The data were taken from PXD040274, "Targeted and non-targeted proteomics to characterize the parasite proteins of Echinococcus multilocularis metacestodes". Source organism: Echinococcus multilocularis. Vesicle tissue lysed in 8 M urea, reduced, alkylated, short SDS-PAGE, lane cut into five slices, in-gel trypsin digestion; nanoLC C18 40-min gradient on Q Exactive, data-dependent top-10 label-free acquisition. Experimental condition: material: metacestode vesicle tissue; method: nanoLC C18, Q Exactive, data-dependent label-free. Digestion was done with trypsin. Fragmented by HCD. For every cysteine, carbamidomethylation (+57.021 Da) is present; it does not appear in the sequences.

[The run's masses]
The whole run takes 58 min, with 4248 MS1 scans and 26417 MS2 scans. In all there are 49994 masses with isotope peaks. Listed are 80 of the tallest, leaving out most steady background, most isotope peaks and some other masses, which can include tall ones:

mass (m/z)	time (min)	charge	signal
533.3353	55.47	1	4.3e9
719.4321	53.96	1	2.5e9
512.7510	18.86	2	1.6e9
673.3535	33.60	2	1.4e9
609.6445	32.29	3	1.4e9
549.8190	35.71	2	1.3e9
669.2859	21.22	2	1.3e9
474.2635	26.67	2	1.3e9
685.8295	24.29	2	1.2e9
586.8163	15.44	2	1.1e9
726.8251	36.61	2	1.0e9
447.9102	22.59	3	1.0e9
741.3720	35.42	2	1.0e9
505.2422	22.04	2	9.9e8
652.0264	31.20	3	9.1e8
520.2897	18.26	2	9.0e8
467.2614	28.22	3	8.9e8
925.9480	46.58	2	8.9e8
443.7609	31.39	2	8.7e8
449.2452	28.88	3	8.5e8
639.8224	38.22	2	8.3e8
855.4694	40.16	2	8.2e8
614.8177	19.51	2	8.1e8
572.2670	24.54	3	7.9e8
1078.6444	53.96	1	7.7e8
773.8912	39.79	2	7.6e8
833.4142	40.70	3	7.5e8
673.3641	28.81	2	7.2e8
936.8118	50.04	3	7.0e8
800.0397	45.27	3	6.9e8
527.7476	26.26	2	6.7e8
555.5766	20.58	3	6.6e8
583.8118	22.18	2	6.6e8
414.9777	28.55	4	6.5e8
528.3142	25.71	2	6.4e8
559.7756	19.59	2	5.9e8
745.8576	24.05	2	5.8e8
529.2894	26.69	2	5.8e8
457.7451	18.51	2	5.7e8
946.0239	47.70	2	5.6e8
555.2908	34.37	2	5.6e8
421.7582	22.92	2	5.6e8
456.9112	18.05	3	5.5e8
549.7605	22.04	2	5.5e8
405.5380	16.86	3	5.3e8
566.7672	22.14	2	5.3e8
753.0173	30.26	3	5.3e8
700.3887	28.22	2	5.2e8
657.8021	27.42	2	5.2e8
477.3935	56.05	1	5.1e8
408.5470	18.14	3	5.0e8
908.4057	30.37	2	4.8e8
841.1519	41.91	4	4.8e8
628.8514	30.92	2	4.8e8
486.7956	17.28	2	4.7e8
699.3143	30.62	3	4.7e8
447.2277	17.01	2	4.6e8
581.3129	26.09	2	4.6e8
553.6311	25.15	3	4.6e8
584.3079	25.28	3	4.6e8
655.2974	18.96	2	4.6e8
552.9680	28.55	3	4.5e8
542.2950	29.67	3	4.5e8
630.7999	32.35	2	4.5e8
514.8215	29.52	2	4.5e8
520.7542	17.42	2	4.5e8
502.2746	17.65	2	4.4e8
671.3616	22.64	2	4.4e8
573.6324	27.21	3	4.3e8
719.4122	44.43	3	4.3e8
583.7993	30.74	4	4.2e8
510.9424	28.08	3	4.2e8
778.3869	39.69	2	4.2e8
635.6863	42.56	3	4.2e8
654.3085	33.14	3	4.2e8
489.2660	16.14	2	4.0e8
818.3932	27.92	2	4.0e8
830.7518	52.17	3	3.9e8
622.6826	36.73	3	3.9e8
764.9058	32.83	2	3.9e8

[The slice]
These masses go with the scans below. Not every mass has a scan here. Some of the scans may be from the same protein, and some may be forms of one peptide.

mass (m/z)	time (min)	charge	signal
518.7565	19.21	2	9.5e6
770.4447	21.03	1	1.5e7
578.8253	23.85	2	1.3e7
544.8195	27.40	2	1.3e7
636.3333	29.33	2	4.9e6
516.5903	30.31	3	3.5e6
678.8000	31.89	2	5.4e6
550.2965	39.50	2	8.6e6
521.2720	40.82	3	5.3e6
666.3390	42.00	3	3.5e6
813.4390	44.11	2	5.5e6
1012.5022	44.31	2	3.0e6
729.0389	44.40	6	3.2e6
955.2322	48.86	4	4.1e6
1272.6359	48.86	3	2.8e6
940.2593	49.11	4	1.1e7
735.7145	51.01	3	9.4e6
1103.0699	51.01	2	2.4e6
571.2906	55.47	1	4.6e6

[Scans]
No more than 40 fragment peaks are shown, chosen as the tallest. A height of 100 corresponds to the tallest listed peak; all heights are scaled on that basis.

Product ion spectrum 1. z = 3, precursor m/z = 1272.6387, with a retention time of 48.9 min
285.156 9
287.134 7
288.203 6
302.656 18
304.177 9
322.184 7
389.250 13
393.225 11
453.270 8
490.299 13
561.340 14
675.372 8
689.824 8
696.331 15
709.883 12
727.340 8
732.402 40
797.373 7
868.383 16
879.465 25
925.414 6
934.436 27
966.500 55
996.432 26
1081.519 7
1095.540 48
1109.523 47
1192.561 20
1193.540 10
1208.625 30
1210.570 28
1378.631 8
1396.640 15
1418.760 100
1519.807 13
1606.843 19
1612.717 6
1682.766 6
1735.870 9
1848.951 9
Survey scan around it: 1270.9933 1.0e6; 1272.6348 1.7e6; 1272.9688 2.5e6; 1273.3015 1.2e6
Sequences that fit:
1. HLAASSEGDQITWGSAAQGVLESTPLLESFGNATTLR picked at isotope +1: 0.99
Ion assignments: 285.156: int(QGV), 287.134: int(NAT), 288.203: y(2), 304.177: b(3)-H2O, 322.184: b(3), 389.250: y(3), 393.225: b(4), 453.270: int(PLLE), 490.299: y(4), 561.340: y(5), 675.372: y(6), 689.824: b(13)-H2O++, 696.331: b(7), 709.883: y(13)++, 727.340: b(14)++, 732.402: y(7), 797.373: b(16)-H2O++, 868.383: b(9), 879.465: y(8), 925.414: b(19)-H2O++, 934.436: b(19)++, 966.500: y(9), 996.432: b(10), 1095.540: y(10), 1109.523: b(11), 1192.561: b(12)-H2O, 1193.540: b(12)-NH3, 1208.625: y(11), 1210.570: b(12), 1378.631: b(13)-H2O, 1396.640: b(13), 1418.760: y(13), 1519.807: y(14), 1606.843: y(15), 1682.766: b(17), 1735.870: y(16), 1848.951: y(17)

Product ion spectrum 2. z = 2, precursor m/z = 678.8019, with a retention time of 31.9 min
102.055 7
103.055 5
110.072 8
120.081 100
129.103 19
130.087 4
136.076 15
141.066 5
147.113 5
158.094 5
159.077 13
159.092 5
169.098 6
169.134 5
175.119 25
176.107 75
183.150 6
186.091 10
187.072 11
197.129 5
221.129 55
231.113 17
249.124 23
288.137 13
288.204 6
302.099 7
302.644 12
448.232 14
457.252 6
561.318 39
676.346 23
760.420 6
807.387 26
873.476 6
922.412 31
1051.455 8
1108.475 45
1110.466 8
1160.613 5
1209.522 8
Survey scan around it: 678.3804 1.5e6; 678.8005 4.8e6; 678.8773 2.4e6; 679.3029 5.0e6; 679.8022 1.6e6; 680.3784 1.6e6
Sequences that fit:
1. FTGEDMDLCLR: 0.99
Ion assignments: 102.055: Imm-E, 120.081: Imm-F, 141.066: int(TG-H2O), 158.094: y(1)-NH3, 159.077: int(TG), 175.119: y(1), 187.072: int(GE), 221.129: a(2), 231.113: b(2)-H2O, 249.124: b(2), 288.137: b(3)-H2O, 288.204: y(2), 302.099: int(GED), 448.232: y(3), 561.318: y(4), 676.346: y(5), 807.387: y(6), 922.412: y(7), 1051.455: y(8), 1108.475: y(9), 1209.522: y(10)

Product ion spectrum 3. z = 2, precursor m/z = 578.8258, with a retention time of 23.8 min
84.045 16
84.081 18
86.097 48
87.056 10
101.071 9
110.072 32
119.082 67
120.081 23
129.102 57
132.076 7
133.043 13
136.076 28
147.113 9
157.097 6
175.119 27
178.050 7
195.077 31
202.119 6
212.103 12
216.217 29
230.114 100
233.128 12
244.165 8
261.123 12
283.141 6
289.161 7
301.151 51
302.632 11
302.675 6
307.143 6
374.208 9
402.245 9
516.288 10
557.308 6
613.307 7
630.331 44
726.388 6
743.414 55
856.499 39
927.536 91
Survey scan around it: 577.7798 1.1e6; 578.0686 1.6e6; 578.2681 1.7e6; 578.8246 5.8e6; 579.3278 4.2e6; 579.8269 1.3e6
Sequences that fit:
1. TQALLNNINR: 0.99
Ion assignments: 84.045: Imm-Q-NH3, 86.097: Imm-L/I, 87.056: Imm-N, 101.071: Imm-Q, 175.119: y(1), 202.119: a(2), 212.103: b(2)-H2O, 230.114: b(2), 283.141: b(3)-H2O, 289.161: y(2), 301.151: b(3), 402.245: y(3), 516.288: y(4), 613.307: y(5)-NH3, 630.331: y(5), 726.388: y(6)-NH3, 743.414: y(6), 856.499: y(7), 927.536: y(8)

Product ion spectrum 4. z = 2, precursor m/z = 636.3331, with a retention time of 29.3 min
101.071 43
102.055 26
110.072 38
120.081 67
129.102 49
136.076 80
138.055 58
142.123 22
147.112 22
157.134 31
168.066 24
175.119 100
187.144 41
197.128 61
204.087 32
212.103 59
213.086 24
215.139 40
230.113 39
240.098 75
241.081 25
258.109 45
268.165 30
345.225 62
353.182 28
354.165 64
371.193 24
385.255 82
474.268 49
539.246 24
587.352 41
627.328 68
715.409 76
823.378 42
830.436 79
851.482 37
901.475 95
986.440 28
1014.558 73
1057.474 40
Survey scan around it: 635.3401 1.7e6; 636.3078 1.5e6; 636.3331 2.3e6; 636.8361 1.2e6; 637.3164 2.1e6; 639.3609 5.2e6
Sequences that fit:
1. QELADQLEGIR: 0.99
Ion assignments: 101.071: a(1), 102.055: Imm-E, 175.119: y(1), 230.113: a(2), 240.098: b(2)-H2O, 241.081: b(2)-NH3, 258.109: b(2), 345.225: y(3), 353.182: b(3)-H2O, 354.165: b(3)-NH3, 371.193: b(3), 474.268: y(4), 539.246: b(5)-H2O, 587.352: y(5), 627.328: p-H2O++, 715.409: y(6), 830.436: y(7), 901.475: y(8), 1014.558: y(9)

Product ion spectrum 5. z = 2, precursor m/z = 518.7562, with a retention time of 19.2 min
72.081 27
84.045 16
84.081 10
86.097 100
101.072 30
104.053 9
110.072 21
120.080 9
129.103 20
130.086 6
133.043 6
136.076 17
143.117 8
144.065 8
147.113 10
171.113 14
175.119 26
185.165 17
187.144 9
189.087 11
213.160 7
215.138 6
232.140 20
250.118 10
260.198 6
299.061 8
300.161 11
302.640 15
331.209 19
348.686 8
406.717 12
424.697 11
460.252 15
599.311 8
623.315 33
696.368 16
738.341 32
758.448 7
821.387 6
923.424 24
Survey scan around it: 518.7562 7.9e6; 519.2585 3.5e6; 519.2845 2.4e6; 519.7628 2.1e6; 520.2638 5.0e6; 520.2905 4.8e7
Sequences that fit:
1. LGQDYEVGR: 0.99
Ion assignments: 72.081: Imm-V, 84.045: Imm-E-H2O, 86.097: Imm-L/I, 101.072: Imm-Q, 136.076: Imm-Y, 143.117: a(2), 171.113: b(2), 175.119: y(1), 232.140: y(2), 331.209: y(3), 424.697: y(7)-H2O++, 460.252: y(4), 623.315: y(5), 738.341: y(6), 923.424: y(8)

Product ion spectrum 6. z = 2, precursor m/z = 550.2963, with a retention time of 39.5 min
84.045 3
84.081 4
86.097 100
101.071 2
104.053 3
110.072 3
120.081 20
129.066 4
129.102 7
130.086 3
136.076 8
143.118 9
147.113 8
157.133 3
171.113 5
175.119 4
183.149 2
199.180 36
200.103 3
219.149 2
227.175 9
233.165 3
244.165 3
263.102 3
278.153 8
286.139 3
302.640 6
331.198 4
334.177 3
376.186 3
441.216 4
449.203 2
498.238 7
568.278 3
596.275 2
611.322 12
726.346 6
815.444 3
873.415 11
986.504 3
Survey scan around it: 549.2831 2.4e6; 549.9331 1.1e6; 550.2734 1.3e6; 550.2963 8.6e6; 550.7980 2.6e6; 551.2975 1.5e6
Sequences that fit:
1. ILFDLGYMK: 0.99
Ion assignments: 84.081: Imm-K-NH3, 86.097: Imm-L/I, 104.053: Imm-M, 120.081: Imm-F, 129.102: y(1)-H2O, 130.086: y(1)-NH3, 136.076: Imm-Y, 143.118: int(LG-CO), 147.113: y(1), 171.113: int(LG), 199.180: a(2), 227.175: b(2), 263.102: int(FD), 278.153: y(2), 286.139: int(DLG), 334.177: int(LGY), 376.186: int(LFD), 441.216: y(3), 449.203: int(DLGY), 498.238: y(4), 611.322: y(5), 726.346: y(6), 873.415: y(7), 986.504: y(8)

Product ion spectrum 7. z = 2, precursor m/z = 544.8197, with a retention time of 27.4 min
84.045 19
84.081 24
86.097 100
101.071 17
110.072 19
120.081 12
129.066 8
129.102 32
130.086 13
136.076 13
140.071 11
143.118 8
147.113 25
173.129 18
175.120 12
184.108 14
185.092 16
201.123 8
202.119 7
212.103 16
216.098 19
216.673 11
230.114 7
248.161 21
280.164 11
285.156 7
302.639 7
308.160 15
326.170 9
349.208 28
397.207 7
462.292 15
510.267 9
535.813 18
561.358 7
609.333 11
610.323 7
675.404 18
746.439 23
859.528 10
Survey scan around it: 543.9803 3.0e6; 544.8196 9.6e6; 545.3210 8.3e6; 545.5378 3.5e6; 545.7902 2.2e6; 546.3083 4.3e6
Sequences that fit:
1. QTLANVLTTK: 0.99
Ion assignments: 84.045: Imm-Q-NH3, 84.081: Imm-K-NH3, 86.097: Imm-L/I, 101.071: a(1), 129.102: y(1)-H2O, 130.086: y(1)-NH3, 147.113: y(1), 202.119: a(2), 212.103: b(2)-H2O, 230.114: b(2), 248.161: y(2), 285.156: int(ANV), 326.170: b(3)-NH3, 349.208: y(3), 397.207: b(4)-NH3, 462.292: y(4), 510.267: b(5)-H2O, 535.813: p-H2O++, 561.358: y(5), 609.333: b(6)-H2O, 610.323: b(6)-NH3, 675.404: y(6), 746.439: y(7), 859.528: y(8)

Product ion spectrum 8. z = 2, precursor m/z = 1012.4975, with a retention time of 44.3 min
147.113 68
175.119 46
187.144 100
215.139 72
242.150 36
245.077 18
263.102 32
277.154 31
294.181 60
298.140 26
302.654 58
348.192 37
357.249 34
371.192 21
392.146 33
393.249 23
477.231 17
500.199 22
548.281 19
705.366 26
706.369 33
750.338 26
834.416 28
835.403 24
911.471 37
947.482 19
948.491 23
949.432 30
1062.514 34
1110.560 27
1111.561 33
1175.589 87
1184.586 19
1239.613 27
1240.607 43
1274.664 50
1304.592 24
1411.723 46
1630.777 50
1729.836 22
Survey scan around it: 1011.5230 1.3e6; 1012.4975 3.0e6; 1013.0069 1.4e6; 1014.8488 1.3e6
Sequences that fit:
1. SDPEALHVLLNCWSNLR: 0.90
Ion assignments: 175.119: y(1), 298.140: int(PEA), 500.199: b(5), 548.281: int(PEALH), 706.369: y(11)++, 750.338: b(7), 911.471: y(15)++, 949.432: y(7), 1062.514: y(8), 1175.589: y(9), 1274.664: y(10), 1411.723: y(11)

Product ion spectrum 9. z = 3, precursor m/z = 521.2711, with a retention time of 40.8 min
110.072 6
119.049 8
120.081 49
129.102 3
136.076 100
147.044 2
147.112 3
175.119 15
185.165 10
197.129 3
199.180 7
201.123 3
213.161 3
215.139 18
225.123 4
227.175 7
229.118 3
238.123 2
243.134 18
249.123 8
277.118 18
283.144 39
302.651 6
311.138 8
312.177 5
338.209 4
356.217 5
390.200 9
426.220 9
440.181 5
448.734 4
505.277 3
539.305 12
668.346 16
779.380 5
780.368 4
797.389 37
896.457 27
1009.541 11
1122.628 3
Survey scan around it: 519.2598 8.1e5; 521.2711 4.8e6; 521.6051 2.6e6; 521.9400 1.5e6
Sequences that fit:
1. YFELLVEELNHR: 0.99
Ion assignments: 110.072: Imm-H, 120.081: Imm-F, 136.076: Imm-Y, 175.119: y(1), 185.165: int(LV-CO), 199.180: int(LL-CO), 201.123: int(VE-CO), 213.161: int(LV), 215.139: int(EL-CO), 225.123: int(EL-H2O), 227.175: int(LL), 229.118: int(VE), 243.134: int(EL), 249.123: int(FE-CO), 277.118: int(FE), 283.144: a(2), 311.138: b(2), 312.177: y(2), 338.209: int(ELL-H2O), 356.217: int(ELL), 390.200: int(FEL), 426.220: y(3), 440.181: b(3), 448.734: y(7)++, 505.277: y(8)++, 539.305: y(4), 668.346: y(5), 779.380: y(6)-H2O, 780.368: y(6)-NH3, 797.389: y(6), 896.457: y(7), 1009.541: y(8), 1122.628: y(9)

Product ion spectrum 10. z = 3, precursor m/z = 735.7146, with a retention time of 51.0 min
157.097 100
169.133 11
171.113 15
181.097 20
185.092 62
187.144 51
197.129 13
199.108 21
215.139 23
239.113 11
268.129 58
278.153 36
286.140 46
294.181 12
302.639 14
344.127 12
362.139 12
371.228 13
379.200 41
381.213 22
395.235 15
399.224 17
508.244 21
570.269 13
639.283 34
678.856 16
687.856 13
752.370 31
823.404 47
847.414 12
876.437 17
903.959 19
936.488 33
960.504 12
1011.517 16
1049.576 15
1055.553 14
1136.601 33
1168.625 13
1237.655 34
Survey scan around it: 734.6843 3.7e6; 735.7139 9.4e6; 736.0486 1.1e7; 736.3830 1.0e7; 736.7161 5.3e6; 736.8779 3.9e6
Sequences that fit:
1. SPTLLDGFHTSLLALMETMK: 0.99
Ion assignments: 157.097: a(2), 171.113: int(PT-CO), 181.097: y(3)-H2O++, 185.092: b(2), 187.144: int(TL-CO), 197.129: int(TL-H2O), 199.108: int(PT), 215.139: int(TL), 239.113: int(HT), 268.129: b(3)-H2O, 278.153: y(2), 286.140: b(3), 344.127: int(MET-H2O), 362.139: int(MET), 371.228: a(4), 379.200: y(3), 381.213: b(4)-H2O, 399.224: b(4), 508.244: y(4), 639.283: y(5), 678.856: y(12)-H2O++, 687.856: y(12)++, 752.370: y(6), 823.404: y(7), 847.414: y(15)++, 903.959: y(16)++, 936.488: y(8), 960.504: y(17)++, 1049.576: y(9), 1136.601: y(10), 1237.655: y(11)

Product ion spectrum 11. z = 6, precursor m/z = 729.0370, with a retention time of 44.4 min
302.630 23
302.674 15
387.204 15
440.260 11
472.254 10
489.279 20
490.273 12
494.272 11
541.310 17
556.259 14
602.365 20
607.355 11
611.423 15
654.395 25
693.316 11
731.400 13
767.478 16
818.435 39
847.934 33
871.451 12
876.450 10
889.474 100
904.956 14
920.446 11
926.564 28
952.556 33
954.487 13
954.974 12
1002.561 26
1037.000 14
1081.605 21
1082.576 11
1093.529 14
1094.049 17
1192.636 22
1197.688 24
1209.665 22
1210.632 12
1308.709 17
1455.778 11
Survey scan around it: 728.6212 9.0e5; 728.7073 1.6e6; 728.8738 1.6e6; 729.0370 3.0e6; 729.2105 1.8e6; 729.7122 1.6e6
Sequences that fit:
1. IMSGVLHLGN(deam)VEFGERDEVSFIKNPETLDHIASELSINR picked at isotope +2: 0.50
2. IMSGVLHLGNVEFGERDEVSFIKN(deam)PETLDHIASELSINR picked at isotope +2: 0.25
3. IMSGVLHLGNVEFGERDEVSFIKNPETLDHIASELSINR picked at isotope +3: 0.15
Either deamidation, or the instrument picked a heavier isotope.
Ion assignments under the best match: 472.254: y(4)-NH3, 489.279: y(4), 490.273: y(13)+++, 556.259: int(PETLD), 602.365: y(5), 693.316: int(PETLDH), 731.400: y(6), 818.435: y(7), 847.934: y(15)++, 871.451: y(8)-H2O, 876.450: y(23)+++, 889.474: y(8), 904.956: y(16)++, 1002.561: y(9)

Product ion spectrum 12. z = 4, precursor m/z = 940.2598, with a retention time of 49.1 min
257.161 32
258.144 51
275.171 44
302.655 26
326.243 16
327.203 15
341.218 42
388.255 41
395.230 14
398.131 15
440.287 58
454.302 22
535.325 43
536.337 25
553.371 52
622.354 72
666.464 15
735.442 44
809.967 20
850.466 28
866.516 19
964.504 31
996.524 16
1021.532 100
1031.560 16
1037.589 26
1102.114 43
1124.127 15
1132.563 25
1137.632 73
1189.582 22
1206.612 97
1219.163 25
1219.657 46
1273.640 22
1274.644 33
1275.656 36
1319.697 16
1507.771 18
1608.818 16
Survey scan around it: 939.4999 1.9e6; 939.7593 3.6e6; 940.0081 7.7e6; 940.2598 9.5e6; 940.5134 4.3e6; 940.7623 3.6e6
Sequences that fit:
1. VIINLLTGKPDGIFHILNDEAYLGQGNDLSFIQK picked at isotope +2: 0.99
Ion assignments: 257.161: y(2)-H2O, 258.144: y(2)-NH3, 275.171: y(2), 326.243: b(3), 341.218: int(IIN), 388.255: y(3), 440.287: b(4), 454.302: int(IINL), 535.325: y(4), 536.337: b(5)-NH3, 553.371: b(5), 622.354: y(5), 666.464: b(6), 735.442: y(6), 809.967: b(15)++, 850.466: y(7), 866.516: b(16)++, 964.504: y(8), 1021.532: y(9), 1037.589: b(19)++, 1102.114: b(20)++, 1132.563: y(10)-NH3, 1137.632: b(21)++, 1189.582: y(11)-NH3, 1206.612: y(11), 1219.163: b(22)++, 1219.657: y(33)+++, 1319.697: y(12)

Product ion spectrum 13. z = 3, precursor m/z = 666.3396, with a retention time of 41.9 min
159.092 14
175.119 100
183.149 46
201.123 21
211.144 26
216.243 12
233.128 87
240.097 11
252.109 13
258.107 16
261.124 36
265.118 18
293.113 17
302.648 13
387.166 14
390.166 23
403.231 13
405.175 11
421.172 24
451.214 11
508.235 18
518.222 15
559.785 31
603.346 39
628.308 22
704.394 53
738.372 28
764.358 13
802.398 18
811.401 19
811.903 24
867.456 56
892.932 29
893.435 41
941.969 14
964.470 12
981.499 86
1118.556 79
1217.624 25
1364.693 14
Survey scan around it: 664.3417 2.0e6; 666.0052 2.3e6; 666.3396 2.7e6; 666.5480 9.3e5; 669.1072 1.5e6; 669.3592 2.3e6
Sequences that fit:
1. LPYEQFVHNYTSLLDR picked at isotope +2: 0.99
Ion assignments: 175.119: y(1), 183.149: a(2), 201.123: int(SL), 211.144: b(2), 233.128: int(PY-CO), 240.097: int(EQ-H2O), 252.109: int(HN), 258.107: int(EQ), 261.124: int(PY), 265.118: int(YT), 293.113: int(YE), 387.166: int(EQF-H2O), 390.166: int(PYE), 403.231: y(3), 405.175: int(EQF), 421.172: int(YEQ), 518.222: int(PYEQ), 559.785: y(9)++, 603.346: y(5), 704.394: y(6), 738.372: y(12)-NH3++, 764.358: int(PYEQFV), 802.398: y(13)-H2O++, 811.401: y(13)++, 811.903: y(13)++ M+1, 867.456: y(7), 892.932: y(14)++, 893.435: y(14)++ M+1, 964.470: y(8)-NH3, 981.499: y(8), 1118.556: y(9), 1217.624: y(10), 1364.693: y(11)

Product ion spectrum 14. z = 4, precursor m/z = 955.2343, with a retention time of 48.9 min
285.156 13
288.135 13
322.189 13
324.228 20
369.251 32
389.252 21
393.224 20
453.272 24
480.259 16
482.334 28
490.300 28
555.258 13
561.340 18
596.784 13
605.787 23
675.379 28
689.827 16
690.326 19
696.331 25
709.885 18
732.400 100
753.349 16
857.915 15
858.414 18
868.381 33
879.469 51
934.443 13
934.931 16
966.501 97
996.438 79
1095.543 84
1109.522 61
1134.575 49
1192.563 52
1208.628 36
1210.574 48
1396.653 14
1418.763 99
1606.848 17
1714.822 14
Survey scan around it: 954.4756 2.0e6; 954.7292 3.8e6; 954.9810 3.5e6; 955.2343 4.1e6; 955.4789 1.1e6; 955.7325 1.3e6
Sequences that fit:
1. HLAASSEGDQITWGSAAQGVLESTPLLESFGNATTLR picked at isotope +3: 0.98
Ion assignments: 285.156: int(QGV), 288.135: int(TW), 322.189: b(3), 324.228: int(PLL), 389.252: y(3), 393.224: b(4), 453.272: int(PLLE), 480.259: b(5), 490.300: y(4), 555.258: b(11)++, 561.340: y(5), 596.784: b(12)-H2O++, 605.787: b(12)++, 675.379: y(6), 689.827: b(13)-H2O++, 690.326: b(13)-H2O++ M+1, 696.331: b(7), 709.885: y(13)++, 732.400: y(7), 753.349: b(8), 868.381: b(9), 879.469: y(8), 934.443: b(19)++, 966.501: y(9), 996.438: b(10), 1095.543: y(10), 1109.522: b(11), 1192.563: b(12)-H2O, 1208.628: y(11), 1210.574: b(12), 1396.653: b(13), 1418.763: y(13), 1606.848: y(15)

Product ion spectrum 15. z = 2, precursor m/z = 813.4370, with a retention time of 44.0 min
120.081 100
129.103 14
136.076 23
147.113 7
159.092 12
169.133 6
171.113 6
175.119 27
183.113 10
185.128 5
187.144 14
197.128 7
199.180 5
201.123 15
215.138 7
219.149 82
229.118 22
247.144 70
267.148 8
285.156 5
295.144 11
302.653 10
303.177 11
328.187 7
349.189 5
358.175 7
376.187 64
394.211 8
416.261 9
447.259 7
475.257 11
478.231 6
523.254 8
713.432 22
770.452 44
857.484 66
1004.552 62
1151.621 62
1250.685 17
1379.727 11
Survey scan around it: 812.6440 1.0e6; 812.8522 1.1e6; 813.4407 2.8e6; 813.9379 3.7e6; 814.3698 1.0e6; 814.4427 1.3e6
Sequences that fit:
1. FVEVFFSGPSIIGAR: 0.99
Ion assignments: 120.081: Imm-F, 171.113: int(IG), 175.119: y(1), 183.113: int(SI-H2O), 201.123: int(SI), 219.149: a(2), 229.118: int(VE), 247.144: b(2), 267.148: int(FF-CO), 295.144: int(FF), 303.177: y(3), 328.187: int(VEV), 358.175: b(3)-H2O, 376.187: b(3), 394.211: int(VFF), 416.261: y(4), 447.259: a(4), 475.257: b(4), 523.254: int(EVFF), 713.432: y(7), 770.452: y(8), 857.484: y(9), 1004.552: y(10), 1151.621: y(11), 1250.685: y(12), 1379.727: y(13)

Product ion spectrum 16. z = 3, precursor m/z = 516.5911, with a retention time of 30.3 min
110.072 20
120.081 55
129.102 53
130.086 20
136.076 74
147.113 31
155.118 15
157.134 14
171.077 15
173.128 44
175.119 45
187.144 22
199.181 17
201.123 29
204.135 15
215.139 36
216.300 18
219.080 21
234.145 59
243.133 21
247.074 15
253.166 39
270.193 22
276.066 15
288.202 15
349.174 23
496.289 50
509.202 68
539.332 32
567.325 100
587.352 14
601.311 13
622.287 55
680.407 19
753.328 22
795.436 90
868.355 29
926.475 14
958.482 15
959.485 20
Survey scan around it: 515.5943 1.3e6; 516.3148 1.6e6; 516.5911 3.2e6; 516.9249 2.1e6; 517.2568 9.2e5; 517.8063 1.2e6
Sequences that fit:
1. IRPEALDMLCDSK: 0.99
Ion assignments: 129.102: y(1)-H2O, 130.086: y(1)-NH3, 147.113: y(1), 175.119: b(3)-H2O++, 219.080: int(DM-CO), 234.145: y(2), 247.074: int(DM), 253.166: b(2)-NH3, 270.193: b(2), 276.066: int(CD), 349.174: y(3), 496.289: b(4), 509.202: y(4), 539.332: a(5), 567.325: b(5), 622.287: y(5), 680.407: b(6), 753.328: y(6), 795.436: b(7), 868.355: y(7), 926.475: b(8)

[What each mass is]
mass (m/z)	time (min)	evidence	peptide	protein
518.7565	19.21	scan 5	LGQDYEVGR	Myosin XV (A0A068YKH5)
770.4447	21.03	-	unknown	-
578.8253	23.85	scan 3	TQALLNNINR	Myosin XV (A0A068YKH5)
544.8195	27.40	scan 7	QTLANVLTTK	Myosin XV (A0A068YKH5)
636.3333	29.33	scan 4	QELADQLEGIR	Myosin XV (A0A068YKH5)
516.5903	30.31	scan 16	IRPEALDMLCDSK	Myosin XV (A0A068YKH5)
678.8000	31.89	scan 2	FTGEDMDLCLR	Myosin XV (A0A068YKH5)
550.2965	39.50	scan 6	ILFDLGYMK	Myosin XV (A0A068YKH5)
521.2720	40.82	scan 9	YFELLVEELNHR	Myosin XV (A0A068YKH5)
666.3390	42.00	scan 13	LPYEQFVHNYTSLLDR picked at isotope +2	Myosin XV (A0A068YKH5)
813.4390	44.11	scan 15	FVEVFFSGPSIIGAR	Myosin XV (A0A068YKH5)
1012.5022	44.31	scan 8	SDPEALHVLLNCWSNLR	Myosin XV (A0A068YKH5)
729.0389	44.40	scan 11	IMSGVLHLGN(deam)VEFGERDEVSFIKNPETLDHIASELSINR picked at isotope +2 (uncertain)	Myosin XV (A0A068YKH5)
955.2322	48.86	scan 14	HLAASSEGDQITWGSAAQGVLESTPLLESFGNATTLR picked at isotope +3	Myosin XV (A0A068YKH5)
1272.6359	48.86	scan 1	HLAASSEGDQITWGSAAQGVLESTPLLESFGNATTLR picked at isotope +1	Myosin XV (A0A068YKH5)
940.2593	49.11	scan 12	VIINLLTGKPDGIFHILNDEAYLGQGNDLSFIQK picked at isotope +2	Myosin XV (A0A068YKH5)
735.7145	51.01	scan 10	SPTLLDGFHTSLLALMETMK	Myosin XV (A0A068YKH5)
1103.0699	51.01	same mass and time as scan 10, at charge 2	SPTLLDGFHTSLLALMETMK	Myosin XV (A0A068YKH5)
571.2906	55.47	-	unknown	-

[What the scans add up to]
- Scans 1, 2, 3, 4, 5, 6, 7, 8, 9, 10, 11, 12, 13, 14, 15 and 16: 15 peptides of Myosin XV (EmuJ_001038000, A0A068YKH5). These scans cover residues 10-18, 120-156, 166-180, 242-318, 351-362, 438-471, 517-529, 556-575, 625-640, 656-665, 675-683 and 690-700 of its 2127 residues.